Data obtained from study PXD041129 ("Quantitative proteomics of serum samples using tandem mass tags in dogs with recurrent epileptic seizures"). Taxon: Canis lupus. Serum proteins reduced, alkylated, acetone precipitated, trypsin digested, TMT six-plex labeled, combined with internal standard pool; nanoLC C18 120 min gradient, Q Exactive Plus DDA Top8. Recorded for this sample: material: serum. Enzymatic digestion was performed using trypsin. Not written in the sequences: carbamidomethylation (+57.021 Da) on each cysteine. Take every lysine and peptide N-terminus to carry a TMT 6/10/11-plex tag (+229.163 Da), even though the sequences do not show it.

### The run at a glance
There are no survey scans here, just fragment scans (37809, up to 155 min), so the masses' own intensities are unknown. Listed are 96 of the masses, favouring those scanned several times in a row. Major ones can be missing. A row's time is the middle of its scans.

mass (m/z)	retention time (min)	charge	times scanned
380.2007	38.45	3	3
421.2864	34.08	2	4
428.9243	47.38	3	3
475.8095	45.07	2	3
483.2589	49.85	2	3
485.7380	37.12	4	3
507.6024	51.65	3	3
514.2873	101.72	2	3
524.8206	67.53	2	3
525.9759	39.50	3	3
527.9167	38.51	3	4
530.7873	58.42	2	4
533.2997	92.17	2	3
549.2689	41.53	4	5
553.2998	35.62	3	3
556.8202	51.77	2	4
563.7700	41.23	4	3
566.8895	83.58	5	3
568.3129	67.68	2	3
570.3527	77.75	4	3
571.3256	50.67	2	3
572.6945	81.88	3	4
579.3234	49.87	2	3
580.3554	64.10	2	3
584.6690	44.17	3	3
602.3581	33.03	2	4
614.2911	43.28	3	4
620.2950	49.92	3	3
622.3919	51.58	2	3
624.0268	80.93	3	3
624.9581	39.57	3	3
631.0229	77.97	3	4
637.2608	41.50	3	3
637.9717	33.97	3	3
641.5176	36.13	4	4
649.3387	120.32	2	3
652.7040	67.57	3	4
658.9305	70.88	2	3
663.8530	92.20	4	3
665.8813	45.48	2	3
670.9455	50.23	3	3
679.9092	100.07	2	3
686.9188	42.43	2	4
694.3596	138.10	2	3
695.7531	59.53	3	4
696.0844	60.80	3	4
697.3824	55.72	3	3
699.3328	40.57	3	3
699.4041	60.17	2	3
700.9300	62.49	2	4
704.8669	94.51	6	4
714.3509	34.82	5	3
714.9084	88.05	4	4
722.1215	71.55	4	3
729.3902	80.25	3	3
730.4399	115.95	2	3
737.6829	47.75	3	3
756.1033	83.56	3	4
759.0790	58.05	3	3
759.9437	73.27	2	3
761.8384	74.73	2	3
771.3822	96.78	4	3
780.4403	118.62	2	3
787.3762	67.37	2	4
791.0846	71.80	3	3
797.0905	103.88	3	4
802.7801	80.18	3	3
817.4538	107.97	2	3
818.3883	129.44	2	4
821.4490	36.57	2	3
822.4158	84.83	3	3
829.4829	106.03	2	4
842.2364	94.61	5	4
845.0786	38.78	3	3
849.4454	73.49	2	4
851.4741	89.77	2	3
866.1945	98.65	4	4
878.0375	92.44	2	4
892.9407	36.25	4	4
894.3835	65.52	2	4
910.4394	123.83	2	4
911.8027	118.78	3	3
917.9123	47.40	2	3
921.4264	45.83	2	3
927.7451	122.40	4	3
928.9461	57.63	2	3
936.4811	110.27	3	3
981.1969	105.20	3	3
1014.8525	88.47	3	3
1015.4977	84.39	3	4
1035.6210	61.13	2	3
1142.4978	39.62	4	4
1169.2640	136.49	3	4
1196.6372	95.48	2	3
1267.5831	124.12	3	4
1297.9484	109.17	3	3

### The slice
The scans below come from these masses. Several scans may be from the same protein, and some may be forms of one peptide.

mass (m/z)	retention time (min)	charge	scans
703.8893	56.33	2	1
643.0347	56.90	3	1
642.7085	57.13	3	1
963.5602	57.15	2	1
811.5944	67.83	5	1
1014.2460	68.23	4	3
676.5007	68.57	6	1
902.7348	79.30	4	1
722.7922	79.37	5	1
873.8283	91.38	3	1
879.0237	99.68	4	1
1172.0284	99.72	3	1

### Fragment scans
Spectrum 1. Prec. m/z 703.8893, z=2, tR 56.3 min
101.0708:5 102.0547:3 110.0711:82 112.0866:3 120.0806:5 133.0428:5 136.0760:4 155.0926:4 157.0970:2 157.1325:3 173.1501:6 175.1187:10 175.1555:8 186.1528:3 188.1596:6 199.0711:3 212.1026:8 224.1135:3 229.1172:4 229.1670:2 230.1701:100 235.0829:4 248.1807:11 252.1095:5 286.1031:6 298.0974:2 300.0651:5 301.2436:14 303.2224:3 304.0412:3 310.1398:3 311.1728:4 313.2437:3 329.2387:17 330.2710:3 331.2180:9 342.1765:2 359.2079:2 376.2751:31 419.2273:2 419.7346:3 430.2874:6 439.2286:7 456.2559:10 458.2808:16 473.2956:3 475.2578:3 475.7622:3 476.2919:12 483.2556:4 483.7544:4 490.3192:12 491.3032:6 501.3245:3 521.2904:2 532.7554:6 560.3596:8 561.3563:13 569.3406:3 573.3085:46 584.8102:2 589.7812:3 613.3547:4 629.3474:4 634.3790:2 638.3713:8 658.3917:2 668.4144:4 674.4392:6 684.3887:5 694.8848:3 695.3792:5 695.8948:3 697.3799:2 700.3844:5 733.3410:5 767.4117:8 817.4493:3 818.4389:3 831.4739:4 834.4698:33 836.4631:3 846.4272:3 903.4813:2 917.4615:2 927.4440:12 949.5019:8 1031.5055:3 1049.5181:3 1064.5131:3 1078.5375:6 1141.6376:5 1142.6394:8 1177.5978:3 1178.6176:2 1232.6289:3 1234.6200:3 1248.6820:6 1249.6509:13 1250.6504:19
Putative peptide: VEN[Deamidated]CLANK (confident)
From: Alpha-2-macroglobulin (A2M, A0A8C0PDB0)
Fragment matches:
Imm-E 102.05
Imm-C(cam) 133.04
tag ion 230.17
a1 301.24
b1 329.24
y1 376.28
a2 430.29
b2 458.28
y2-NH3 473.30
y6^2 475.26
y6^2+i 475.76
y2 490.32
y3 561.36
b3 573.31
y4 674.44
prec-H2O^2 694.88
prec-NH3^2 695.38
b4 733.34
y5-NH3 817.45
y5 834.47
b5 846.43
b6 917.46
y6 949.50
b7 1031.51
y7 1078.54

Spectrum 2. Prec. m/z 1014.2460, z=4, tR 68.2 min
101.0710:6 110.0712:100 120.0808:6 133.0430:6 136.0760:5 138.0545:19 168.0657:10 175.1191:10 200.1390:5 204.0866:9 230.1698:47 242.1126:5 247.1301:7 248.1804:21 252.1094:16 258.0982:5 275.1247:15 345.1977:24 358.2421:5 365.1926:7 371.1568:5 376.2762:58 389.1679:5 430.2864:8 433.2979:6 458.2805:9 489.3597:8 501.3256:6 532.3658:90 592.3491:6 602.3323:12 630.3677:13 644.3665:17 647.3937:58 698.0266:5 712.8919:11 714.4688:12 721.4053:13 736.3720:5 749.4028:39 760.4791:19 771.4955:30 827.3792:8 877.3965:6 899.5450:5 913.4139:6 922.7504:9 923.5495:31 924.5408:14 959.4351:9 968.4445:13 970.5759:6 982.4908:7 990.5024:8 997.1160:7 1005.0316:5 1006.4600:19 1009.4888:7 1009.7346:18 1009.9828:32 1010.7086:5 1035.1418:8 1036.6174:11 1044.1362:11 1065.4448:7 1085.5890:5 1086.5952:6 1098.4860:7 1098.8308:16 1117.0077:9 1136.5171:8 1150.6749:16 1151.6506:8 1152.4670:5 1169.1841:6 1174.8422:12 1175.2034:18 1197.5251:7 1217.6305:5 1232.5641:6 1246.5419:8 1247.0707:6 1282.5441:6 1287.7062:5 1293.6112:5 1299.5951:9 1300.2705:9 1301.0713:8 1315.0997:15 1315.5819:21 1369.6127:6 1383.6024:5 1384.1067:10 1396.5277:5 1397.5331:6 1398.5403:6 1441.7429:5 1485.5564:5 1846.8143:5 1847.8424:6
Putative peptide: DLSGFPGSLNQQEEDDRDCVHHHNIYIN[Deamidated]GVK as its M+1 isotope (fairly confident)
From: Alpha-2-macroglobulin (A2M, A0A8C0PDB0)
Fragment matches:
Imm-Q 101.07
Imm-H 110.07
Imm-F 120.08
Imm-C(cam) 133.04
Imm-Y 136.08
tag ion 230.17
int(PGS) 242.11
int(HH-CO) 247.13
int(HN) 252.11
int(HH) 275.12
b1 345.20
int(HNI) 365.19
y1 376.28
int(HHN) 389.17
a2 430.29
b2 458.28
y3 532.37
b4 602.33
y4-NH3 630.37
y9^2 644.37
y4 647.39
y15^3 698.03
y10^2 712.89
a5 721.41
y16^3 736.37
b5 749.40
y5 760.48
b22^3 922.75
y6 923.55
b23^3 968.44
b8 990.50
b24^3 1006.46
prec-H2O^4 1009.49
prec-NH3^4 1009.73
prec-NH3^4+i 1009.98
y7 1036.62
b25^3 1044.14
b9-H2O 1085.59
b9-H2O+i 1086.60
b26^3 1098.49
b18^2 1117.01
y8 1150.67
b10 1217.63
b20^2 1246.54
y9 1287.71
b21^2 1315.10
b22^2 1383.60
b22^2+i 1384.11

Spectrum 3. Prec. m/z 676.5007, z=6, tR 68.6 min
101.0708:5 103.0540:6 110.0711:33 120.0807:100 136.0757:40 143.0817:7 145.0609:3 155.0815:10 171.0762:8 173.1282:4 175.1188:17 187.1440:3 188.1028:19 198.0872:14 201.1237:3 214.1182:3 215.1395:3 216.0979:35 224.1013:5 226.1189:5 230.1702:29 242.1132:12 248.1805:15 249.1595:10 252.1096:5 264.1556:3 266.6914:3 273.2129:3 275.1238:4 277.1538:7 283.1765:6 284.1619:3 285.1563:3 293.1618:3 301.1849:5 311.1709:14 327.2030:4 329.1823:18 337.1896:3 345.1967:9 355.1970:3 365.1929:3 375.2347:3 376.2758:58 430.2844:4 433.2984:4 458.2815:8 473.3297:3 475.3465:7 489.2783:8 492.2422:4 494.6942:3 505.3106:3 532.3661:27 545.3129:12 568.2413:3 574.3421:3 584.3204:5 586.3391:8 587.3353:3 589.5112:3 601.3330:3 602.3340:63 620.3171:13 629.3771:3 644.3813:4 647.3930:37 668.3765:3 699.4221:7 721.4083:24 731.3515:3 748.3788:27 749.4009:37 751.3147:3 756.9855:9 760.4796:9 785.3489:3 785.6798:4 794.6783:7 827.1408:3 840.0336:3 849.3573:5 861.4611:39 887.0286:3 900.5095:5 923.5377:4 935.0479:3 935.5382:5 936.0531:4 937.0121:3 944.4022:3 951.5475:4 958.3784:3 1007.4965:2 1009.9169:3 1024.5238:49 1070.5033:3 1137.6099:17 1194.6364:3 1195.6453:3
Putative peptide: DLSGFPGSLNQQEEDDRDCVHHHNIYIN[Deamidated]GVK as its M+1 isotope (fairly confident)
From: Alpha-2-macroglobulin (A2M, A0A8C0PDB0)
Fragment matches:
Imm-Q 101.07
Imm-H 110.07
Imm-F 120.08
Imm-Y 136.08
int(SG) 145.06
int(PG) 155.08
int(LS-CO) 173.13
int(LS) 201.12
int(PGS-H2O) 224.10
tag ion 230.17
int(PGS) 242.11
int(IY-CO) 249.16
int(HN) 252.11
int(HH) 275.12
int(IY) 277.15
b1 345.20
int(PGSL) 355.20
int(HNI) 365.19
y1 376.28
a2 430.28
b2 458.28
y2 475.35
y3 532.37
b3 545.31
a4 574.34
b4-H2O 584.32
b4 602.33
y4 647.39
a5 721.41
b5 749.40
y5 760.48
y6 923.54

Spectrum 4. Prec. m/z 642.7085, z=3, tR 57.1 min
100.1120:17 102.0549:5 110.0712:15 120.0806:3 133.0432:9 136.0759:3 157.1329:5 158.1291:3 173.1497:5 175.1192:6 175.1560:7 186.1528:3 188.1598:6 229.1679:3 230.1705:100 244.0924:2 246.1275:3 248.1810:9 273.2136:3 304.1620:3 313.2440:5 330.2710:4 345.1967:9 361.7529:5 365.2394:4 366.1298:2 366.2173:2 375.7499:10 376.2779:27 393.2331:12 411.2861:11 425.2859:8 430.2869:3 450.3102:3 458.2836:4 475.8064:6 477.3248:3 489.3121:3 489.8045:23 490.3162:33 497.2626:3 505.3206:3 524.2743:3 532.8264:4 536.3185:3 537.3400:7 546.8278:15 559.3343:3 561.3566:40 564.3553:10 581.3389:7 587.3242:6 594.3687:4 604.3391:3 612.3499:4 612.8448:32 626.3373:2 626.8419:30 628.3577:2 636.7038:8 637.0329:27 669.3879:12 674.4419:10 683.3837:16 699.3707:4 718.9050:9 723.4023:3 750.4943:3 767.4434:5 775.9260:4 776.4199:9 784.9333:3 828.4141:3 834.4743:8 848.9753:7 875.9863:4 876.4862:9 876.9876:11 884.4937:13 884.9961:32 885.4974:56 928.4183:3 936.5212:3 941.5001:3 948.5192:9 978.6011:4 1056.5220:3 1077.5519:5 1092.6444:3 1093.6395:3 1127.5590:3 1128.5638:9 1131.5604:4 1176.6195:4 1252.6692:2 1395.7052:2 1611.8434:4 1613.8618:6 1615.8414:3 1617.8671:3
Compared with scan 1, the neutral mass is about 519.34 Da heavier. Shared peaks include that scan's y1, y2, y3, y4 and y5. Moved by the same mass: scan 1's b3 to 1092.64 (b5 here), b4 to 1252.67 (b6 here).
Putative peptide: YKVENCLANK (confident)
From: Alpha-2-macroglobulin (A2M, A0A8C0PDB0)
Fragment matches:
Imm-E 102.05
Imm-C(cam) 133.04
Imm-Y 136.08
tag ion 230.17
a1 365.24
b2^2 375.75
y1 376.28
b1 393.23
b3^2 425.29
b4^2 489.80
y2 490.32
b5^2 546.83
y3 561.36
b6^2 626.84
prec-H2O^3 636.70
prec-NH3^3 637.03
y4 674.44
b7^2 683.38
b8^2 718.91
b2 750.49
y9^2 767.44
b9^2 775.93
y5 834.47
y6 948.52
b4 978.60
y7 1077.55
b5 1092.64
b5+i 1093.64
y8 1176.62
b6 1252.67

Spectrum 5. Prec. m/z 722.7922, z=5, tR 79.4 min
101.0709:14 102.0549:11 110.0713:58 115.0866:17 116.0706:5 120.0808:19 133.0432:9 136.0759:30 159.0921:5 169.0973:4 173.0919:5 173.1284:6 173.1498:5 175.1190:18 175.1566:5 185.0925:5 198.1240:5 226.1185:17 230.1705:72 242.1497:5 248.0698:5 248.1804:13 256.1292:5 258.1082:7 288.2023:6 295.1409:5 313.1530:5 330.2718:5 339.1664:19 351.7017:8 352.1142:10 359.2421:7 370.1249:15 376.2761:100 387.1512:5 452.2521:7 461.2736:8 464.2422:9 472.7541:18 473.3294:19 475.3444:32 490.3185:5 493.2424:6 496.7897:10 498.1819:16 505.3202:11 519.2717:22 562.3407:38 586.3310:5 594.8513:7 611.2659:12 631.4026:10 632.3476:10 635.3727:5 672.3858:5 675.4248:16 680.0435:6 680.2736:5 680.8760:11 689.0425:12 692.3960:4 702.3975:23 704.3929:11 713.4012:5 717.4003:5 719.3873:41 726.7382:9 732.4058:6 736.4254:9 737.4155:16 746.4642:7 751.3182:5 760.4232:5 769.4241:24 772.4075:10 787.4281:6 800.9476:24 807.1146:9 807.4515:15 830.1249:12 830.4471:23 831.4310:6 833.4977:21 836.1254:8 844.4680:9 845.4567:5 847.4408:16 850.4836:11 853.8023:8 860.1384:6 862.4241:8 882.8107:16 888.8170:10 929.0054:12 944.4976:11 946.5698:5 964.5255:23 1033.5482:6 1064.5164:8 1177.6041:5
Putative peptide: VDLSFRPTQSLPASQAHLQISASPQSLCALR as its M+2 isotope (confident)
From: Alpha-2-macroglobulin (A2M, A0A8C0PDB0)
Fragment matches:
Imm-Q 101.07
Imm-H 110.07
Imm-F 120.08
Imm-C(cam) 133.04
y1 175.12
tag ion 230.17
int(PAS) 256.13
y2 288.20
int(SPQ-H2O) 295.14
int(SPQ) 313.15
y3 359.24
y8-NH3^2 464.24
y8^2 472.75
y4 519.27
y5 632.35
b10^2 680.88
b17^3 689.04
y6 719.39
b18^3 726.74
b11^2 737.42
b19^3 769.42
y14^2 772.41
b20^3 807.11
b20^3+i 807.45
b21^3 836.13
y7 847.44
b23^3 888.82
b15^2 929.01
y8 944.50
b16^2 964.53

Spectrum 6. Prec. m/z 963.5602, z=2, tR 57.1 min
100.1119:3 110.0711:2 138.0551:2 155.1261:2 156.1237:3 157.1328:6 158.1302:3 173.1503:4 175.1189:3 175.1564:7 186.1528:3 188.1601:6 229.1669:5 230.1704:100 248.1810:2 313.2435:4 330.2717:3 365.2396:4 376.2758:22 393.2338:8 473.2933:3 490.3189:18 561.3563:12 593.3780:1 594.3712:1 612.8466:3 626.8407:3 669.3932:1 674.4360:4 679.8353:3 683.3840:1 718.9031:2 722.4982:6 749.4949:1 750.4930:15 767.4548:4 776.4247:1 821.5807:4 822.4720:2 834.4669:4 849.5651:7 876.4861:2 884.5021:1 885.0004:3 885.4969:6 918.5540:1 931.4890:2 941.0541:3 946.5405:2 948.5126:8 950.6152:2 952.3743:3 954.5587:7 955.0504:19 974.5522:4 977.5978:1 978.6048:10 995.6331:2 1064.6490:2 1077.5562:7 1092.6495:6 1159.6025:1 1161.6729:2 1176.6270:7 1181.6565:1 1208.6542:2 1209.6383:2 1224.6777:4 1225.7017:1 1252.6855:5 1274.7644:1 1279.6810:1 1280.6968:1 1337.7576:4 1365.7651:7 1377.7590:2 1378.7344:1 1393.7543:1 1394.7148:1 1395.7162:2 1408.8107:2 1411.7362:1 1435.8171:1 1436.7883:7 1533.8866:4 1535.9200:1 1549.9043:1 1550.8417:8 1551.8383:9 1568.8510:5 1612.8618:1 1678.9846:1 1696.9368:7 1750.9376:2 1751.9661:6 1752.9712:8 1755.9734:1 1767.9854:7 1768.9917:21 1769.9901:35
The same neutral mass as scan 4, in a different charge state and at about the same time. Shared peaks include scan 4's y1, y2, y3, y4, y5, y6, y7 and y8.
Putative peptide: YKVENCLANK (confident)
From: Alpha-2-macroglobulin (A2M, A0A8C0PDB0)
Fragment matches:
tag ion 230.17
a1 365.24
y1 376.28
b1 393.23
y2-NH3 473.29
y2 490.32
y3 561.36
b6^2 626.84
y4 674.44
b7^2 683.38
b8^2 718.90
a2 722.50
b2 750.49
y5 834.47
b3 849.57
y6-NH3 931.49
y6 948.51
prec-H2O^2 954.56
prec-NH3^2 955.05
b4 978.60
a5 1064.65
y7 1077.56
b5 1092.65
y8-NH3 1159.60
y8 1176.63
a6 1224.68
b6 1252.69
a7 1337.76
b7 1365.77
a8 1408.81
b8 1436.79
y9 1533.89
b9 1550.84
b9+i 1551.84

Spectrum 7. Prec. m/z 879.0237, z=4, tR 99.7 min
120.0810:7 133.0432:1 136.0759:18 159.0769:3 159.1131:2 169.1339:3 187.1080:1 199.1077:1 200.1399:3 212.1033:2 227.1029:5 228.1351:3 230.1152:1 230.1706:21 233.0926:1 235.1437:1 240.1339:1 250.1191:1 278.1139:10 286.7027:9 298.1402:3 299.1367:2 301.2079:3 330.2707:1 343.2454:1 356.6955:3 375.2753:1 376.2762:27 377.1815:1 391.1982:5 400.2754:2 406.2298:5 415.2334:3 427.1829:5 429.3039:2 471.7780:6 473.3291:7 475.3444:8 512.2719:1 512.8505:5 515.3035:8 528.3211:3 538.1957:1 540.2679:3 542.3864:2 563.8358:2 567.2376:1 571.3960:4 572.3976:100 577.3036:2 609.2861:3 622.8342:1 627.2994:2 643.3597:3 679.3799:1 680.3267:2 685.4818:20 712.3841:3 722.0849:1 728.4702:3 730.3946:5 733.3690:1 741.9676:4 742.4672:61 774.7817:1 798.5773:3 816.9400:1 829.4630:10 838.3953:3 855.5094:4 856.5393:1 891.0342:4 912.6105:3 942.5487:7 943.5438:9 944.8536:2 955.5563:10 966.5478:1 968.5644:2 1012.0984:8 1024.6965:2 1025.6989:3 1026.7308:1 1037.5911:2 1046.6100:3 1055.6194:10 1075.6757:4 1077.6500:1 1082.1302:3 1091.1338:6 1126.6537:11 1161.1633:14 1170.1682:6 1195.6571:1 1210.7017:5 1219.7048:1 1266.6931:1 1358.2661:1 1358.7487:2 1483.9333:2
Putative peptide: AVDQSVLLAKPEAELSAASVYNLLPVK (confident)
From: Alpha-2-macroglobulin (A2M, A0A8C0PDB0)
Fragment matches:
Imm-Y 136.08
int(SA) 159.08
int(SV-CO) 159.11
int(SV) 187.11
int(PE-CO) 199.11
int(NL-CO) 200.14
int(SAA-H2O) 212.10
int(PE) 227.10
int(NL) 228.14
int(SAA) 230.12
tag ion 230.17
int(YN-CO) 250.12
int(YN) 278.11
y3^2 286.70
int(PEA) 298.14
b1 301.21
y4^2 343.25
y1 376.28
int(VYN) 377.18
int(YNL) 391.20
b2 400.28
int(PEAE) 427.18
int(AK) 429.30
y2 475.34
b3 515.30
int(PEAEL) 540.27
int(LAK) 542.39
y3 572.40
int(PEAELS) 627.30
b4 643.36
y4 685.48
b5-H2O 712.38
b5 730.39
b10^2 742.47
b6 829.46
b12^2 855.51
b13^2 891.03
y6 912.61
b7 942.55
b14^2 955.56
b15^2 1012.10
b16-H2O^2 1046.61
y7 1075.68
b17-H2O^2 1082.13
b17^2 1091.13
b19-H2O^2 1161.16
b19^2 1170.17
b20-H2O^2 1210.70
b20^2 1219.70
b22^2 1358.27
b10 1483.93

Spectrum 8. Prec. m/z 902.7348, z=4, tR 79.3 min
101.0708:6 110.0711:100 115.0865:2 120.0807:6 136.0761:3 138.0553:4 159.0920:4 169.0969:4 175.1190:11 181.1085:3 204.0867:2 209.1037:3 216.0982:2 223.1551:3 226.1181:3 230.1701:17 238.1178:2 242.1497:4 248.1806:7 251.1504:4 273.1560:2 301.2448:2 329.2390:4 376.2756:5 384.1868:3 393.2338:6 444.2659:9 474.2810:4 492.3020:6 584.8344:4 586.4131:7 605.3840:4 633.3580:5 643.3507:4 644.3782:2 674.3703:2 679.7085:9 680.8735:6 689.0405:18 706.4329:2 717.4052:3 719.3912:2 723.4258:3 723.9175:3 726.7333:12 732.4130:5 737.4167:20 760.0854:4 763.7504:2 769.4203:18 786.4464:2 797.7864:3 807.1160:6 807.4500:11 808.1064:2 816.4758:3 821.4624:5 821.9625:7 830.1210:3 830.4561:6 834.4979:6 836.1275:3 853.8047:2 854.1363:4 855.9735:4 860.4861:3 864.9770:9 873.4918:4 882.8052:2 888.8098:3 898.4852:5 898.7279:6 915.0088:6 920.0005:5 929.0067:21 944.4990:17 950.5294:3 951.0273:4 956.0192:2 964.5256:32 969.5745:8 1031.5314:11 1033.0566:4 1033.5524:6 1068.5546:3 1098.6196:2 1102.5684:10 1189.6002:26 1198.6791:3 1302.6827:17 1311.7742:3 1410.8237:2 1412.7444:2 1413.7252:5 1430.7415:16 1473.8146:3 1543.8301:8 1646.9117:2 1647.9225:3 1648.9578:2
Putative peptide: VDLSFRPTQSLPASQAHLQISASPQSLCALR (confident)
From: Alpha-2-macroglobulin (A2M, A0A8C0PDB0)
Fragment matches:
Imm-Q 101.07
Imm-H 110.07
Imm-F 120.08
int(PA) 169.10
y1 175.12
int(AH-CO) 181.11
int(AH) 209.10
int(QS) 216.10
int(HL-CO) 223.16
int(PQ) 226.12
tag ion 230.17
int(LQ) 242.15
int(HL) 251.15
a1 301.24
b1 329.24
int(PASQ) 384.19
b2 444.27
b6^2 474.28
b4 644.38
b10^2 680.87
b17^3 689.04
y6 719.39
b18^3 726.73
b11^2 737.42
b19^3 769.42
b20^3 807.12
b20^3+i 807.45
b13^2 821.46
b13^2+i 821.96
b21^3 836.13
b14-H2O^2 855.97
b14^2 864.98
b23^3 888.81
prec-NH3^4 898.49
prec-NH3^4+i 898.73
b15-H2O^2 920.00
b15^2 929.01
y8 944.50
b16-NH3^2 956.02
b16^2 964.53
y9 1031.53
b17^2 1033.06
b17^2+i 1033.55
y10 1102.57
y11 1189.60
y12 1302.68
y13-H2O 1412.74
y13-NH3 1413.73
y13 1430.74
b11 1473.81
y14 1543.83

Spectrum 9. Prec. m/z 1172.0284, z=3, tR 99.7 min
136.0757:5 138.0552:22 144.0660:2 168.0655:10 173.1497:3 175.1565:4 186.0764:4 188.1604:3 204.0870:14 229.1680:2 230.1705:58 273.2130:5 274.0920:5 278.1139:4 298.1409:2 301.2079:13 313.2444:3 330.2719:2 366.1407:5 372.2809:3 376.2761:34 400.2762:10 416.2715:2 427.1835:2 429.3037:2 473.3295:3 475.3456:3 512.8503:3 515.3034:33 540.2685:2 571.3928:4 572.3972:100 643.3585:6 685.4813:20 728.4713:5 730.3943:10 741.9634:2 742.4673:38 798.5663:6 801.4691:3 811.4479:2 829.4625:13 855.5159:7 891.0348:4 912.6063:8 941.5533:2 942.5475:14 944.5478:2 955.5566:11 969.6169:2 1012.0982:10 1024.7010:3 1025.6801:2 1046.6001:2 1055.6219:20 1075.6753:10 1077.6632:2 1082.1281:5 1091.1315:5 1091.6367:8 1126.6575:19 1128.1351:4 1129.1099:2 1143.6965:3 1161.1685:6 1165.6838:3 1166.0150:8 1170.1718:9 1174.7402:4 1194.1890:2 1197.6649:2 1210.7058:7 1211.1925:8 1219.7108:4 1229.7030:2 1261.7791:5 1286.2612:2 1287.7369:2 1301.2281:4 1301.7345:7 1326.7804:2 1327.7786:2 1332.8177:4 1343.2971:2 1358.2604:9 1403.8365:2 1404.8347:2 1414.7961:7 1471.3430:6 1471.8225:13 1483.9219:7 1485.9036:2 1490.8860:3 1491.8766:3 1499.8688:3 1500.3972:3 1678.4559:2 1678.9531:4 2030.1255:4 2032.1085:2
Putative peptide: AVDQSVLLAKPEAELSAASVYNLLPVK as its M+1 isotope (confident)
From: Alpha-2-macroglobulin (A2M, A0A8C0PDB0)
Fragment matches:
Imm-Y 136.08
tag ion 230.17
a1 273.21
int(YN) 278.11
int(PEA) 298.14
b1 301.21
a2 372.28
y1 376.28
b2 400.28
int(PEAE) 427.18
int(AK) 429.30
y2 475.35
b3 515.30
int(PEAEL) 540.27
y3 572.40
b4 643.36
y4 685.48
b5 730.39
b10^2 742.47
y5 798.57
a6 801.47
b6-H2O 811.45
b6 829.46
b12^2 855.52
b13^2 891.03
y6 912.61
b7 942.55
b14^2 955.56
b15^2 1012.10
b16-H2O^2 1046.60
b8 1055.62
y7 1075.68
b17-H2O^2 1082.13
b17^2 1091.13
b17^2+i 1091.64
b9 1126.66
b19-H2O^2 1161.17
prec-H2O^3 1165.68
prec-NH3^3 1166.02
b19^2 1170.17
y8 1174.74
y18^2 1194.19
b20-H2O^2 1210.71
b20-NH3^2 1211.19
b20^2 1219.71
y9 1261.78
y20^2 1286.26
b21^2 1301.23
b21^2+i 1301.73
y10 1332.82
b22^2 1358.26
y11 1403.84
y11+i 1404.83
b23^2 1414.80
b24^2 1471.34
b10 1483.92
y12 1490.89
y12+i 1491.88
y24^2 1499.87
y17 2030.13

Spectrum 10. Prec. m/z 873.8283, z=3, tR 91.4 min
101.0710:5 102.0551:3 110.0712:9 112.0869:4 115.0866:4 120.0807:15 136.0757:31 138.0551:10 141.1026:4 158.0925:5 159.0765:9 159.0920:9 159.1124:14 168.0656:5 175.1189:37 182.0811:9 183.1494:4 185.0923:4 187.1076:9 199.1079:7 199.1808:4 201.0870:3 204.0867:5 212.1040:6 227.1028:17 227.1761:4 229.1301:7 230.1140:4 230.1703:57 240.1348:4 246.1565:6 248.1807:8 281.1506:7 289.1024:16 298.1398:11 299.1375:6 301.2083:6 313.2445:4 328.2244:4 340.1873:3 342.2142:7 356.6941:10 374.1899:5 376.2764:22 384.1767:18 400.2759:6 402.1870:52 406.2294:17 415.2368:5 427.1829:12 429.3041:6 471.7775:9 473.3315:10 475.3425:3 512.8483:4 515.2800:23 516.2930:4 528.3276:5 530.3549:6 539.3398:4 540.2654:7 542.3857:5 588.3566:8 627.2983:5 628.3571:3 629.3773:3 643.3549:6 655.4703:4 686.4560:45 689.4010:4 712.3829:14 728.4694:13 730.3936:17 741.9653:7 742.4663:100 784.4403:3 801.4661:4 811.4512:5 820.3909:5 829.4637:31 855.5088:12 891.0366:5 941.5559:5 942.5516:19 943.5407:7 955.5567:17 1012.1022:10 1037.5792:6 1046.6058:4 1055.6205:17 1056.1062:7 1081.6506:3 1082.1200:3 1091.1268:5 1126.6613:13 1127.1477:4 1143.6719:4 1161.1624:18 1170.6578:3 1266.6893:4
Against scan 7, the neutral mass is about 893.60 Da lighter. Recurring here: that scan's b6, b7, b10^2, b12^2, b13^2, b14^2, b15^2 and b17^2.
Putative peptide: AVDQSVLLAKPEAELSAASVY (confident)
From: Alpha-2-macroglobulin (A2M, A0A8C0PDB0)
Fragment matches:
Imm-Q 101.07
Imm-E 102.06
Imm-Y 136.08
y1 182.08
int(SAA-H2O) 212.10
int(SAA) 230.11
tag ion 230.17
y2 281.15
int(PEA) 298.14
b1 301.21
b2 400.28
int(PEAE) 427.18
int(PEAEL) 540.27
int(LAK) 542.39
int(PEAELS) 627.30
b4 643.35
int(LLAK) 655.47
b5-H2O 712.38
b5 730.39
b10^2 742.47
a6 801.47
b6-H2O 811.45
b6 829.46
b12^2 855.51
b13^2 891.04
b7 942.55
b14^2 955.56
b15^2 1012.10
b16-H2O^2 1046.61
b8 1055.62
b17-H2O^2 1082.12
b17^2 1091.13
b9 1126.66
b19-H2O^2 1161.16

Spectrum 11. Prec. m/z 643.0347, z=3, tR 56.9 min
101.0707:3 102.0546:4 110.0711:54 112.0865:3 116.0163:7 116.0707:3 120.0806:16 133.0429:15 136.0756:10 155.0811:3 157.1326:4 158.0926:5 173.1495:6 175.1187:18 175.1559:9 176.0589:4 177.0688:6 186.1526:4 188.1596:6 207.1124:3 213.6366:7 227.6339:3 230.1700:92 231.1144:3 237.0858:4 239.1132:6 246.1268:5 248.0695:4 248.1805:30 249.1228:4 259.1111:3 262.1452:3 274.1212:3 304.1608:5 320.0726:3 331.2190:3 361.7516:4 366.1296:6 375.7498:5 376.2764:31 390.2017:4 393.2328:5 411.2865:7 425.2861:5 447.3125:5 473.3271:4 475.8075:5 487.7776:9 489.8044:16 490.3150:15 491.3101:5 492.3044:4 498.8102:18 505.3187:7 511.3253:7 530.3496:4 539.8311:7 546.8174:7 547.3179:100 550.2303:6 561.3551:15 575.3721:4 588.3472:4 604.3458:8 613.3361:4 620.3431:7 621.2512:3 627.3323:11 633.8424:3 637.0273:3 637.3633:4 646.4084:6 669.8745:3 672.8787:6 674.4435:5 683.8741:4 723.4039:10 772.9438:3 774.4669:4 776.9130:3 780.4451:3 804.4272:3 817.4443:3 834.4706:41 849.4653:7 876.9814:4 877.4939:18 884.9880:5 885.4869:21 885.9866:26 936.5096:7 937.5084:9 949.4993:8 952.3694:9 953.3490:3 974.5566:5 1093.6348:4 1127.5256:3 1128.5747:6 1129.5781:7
Relative to scan 6, this peptide measures about 0.98 Da heavier. The peaks in common include scan 6's b1, y1, y2, y3, y4 and y5. Shifted by that mass, divided by the ion's charge: scan 6's b5 to 1093.63, b6^2 to 627.33, b7^2 to 683.87, y6 to 949.50.
Putative peptide: YKVEN[Deamidated]CLANK (confident)
From: Alpha-2-macroglobulin (A2M, A0A8C0PDB0)
Fragment matches:
Imm-E 102.05
Imm-C(cam) 133.04
Imm-Y 136.08
tag ion 230.17
b2^2 375.75
y1 376.28
b1 393.23
b3^2 425.29
b4^2 489.80
y2 490.32
b5^2 547.32
y3 561.36
b6^2 627.33
prec-H2O^3 637.03
prec-NH3^3 637.36
y4 674.44
b7^2 683.87
y5-NH3 817.44
y5 834.47
y6 949.50
b5 1093.63

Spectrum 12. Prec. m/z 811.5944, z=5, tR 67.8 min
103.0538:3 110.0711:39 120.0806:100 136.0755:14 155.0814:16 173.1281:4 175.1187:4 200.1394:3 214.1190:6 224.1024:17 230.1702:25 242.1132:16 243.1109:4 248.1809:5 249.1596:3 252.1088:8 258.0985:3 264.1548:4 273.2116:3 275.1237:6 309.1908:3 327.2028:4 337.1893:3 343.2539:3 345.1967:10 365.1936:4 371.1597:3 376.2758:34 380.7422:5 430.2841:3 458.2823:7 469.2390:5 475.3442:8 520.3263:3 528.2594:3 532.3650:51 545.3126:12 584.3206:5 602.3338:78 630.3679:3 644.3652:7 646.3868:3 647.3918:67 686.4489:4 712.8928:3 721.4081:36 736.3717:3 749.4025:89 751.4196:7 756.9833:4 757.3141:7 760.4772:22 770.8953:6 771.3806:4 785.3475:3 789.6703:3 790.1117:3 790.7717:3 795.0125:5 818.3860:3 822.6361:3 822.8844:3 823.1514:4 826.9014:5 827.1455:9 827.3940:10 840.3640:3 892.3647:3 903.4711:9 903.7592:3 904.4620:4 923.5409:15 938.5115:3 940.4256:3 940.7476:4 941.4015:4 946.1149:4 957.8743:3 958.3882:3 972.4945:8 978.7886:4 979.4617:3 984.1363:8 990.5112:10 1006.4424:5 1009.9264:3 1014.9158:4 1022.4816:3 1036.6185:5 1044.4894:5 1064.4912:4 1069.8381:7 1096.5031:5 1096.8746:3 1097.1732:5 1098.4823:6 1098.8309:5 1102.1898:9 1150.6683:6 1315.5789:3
Putative peptide: DLSGFPGSLNQQEEDDRDCVHHHNIYIN[Deamidated]GVK as its M+1 isotope (fairly confident)
From: Alpha-2-macroglobulin (A2M, A0A8C0PDB0)
Fragment matches:
Imm-H 110.07
Imm-F 120.08
Imm-Y 136.08
int(PG) 155.08
int(PGS-H2O) 224.10
tag ion 230.17
int(PGS) 242.11
int(NQ) 243.11
int(HN) 252.11
int(HH) 275.12
b1 345.20
int(HNI) 365.19
y1 376.28
y5^2 380.74
a2 430.28
b2 458.28
int(PGSLN) 469.24
y2 475.34
int(HNIY) 528.26
y3 532.37
b3 545.31
b4-H2O 584.32
b4 602.33
y4-NH3 630.37
y9^2 644.37
y4 647.39
y10^2 712.89
a5 721.41
y16^3 736.37
b5 749.40
y5 760.48
b7 903.47
y6 923.54
y21^3 946.11
b8-H2O 972.49
y22^3 984.14
b8 990.51
b24^3 1006.44
y7 1036.62
y25^3 1069.84
y26^3 1102.19
y8 1150.67

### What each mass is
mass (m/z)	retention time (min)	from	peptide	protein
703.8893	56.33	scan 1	VEN[Deamidated]CLANK	A2M
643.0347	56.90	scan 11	YKVEN[Deamidated]CLANK	A2M
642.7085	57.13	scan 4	YKVENCLANK	A2M
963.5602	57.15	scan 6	YKVENCLANK	A2M
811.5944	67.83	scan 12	DLSGFPGSLNQQEEDDRDCVHHHNIYIN[Deamidated]GVK as its M+1 isotope	A2M
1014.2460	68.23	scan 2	DLSGFPGSLNQQEEDDRDCVHHHNIYIN[Deamidated]GVK as its M+1 isotope	A2M
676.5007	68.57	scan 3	DLSGFPGSLNQQEEDDRDCVHHHNIYIN[Deamidated]GVK as its M+1 isotope	A2M
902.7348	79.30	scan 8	VDLSFRPTQSLPASQAHLQISASPQSLCALR	A2M
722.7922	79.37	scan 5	VDLSFRPTQSLPASQAHLQISASPQSLCALR as its M+2 isotope	A2M
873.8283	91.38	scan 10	AVDQSVLLAKPEAELSAASVY	A2M
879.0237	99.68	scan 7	AVDQSVLLAKPEAELSAASVYNLLPVK	A2M
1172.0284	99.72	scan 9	AVDQSVLLAKPEAELSAASVYNLLPVK as its M+1 isotope	A2M

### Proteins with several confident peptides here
- Scans 1, 2, 3, 4, 5, 6, 7, 8, 9, 10, 11 and 12: 6 peptides of Alpha-2-macroglobulin (A2M, A0A8C0PDB0). These scans cover residues 558-656 of its 1475 residues.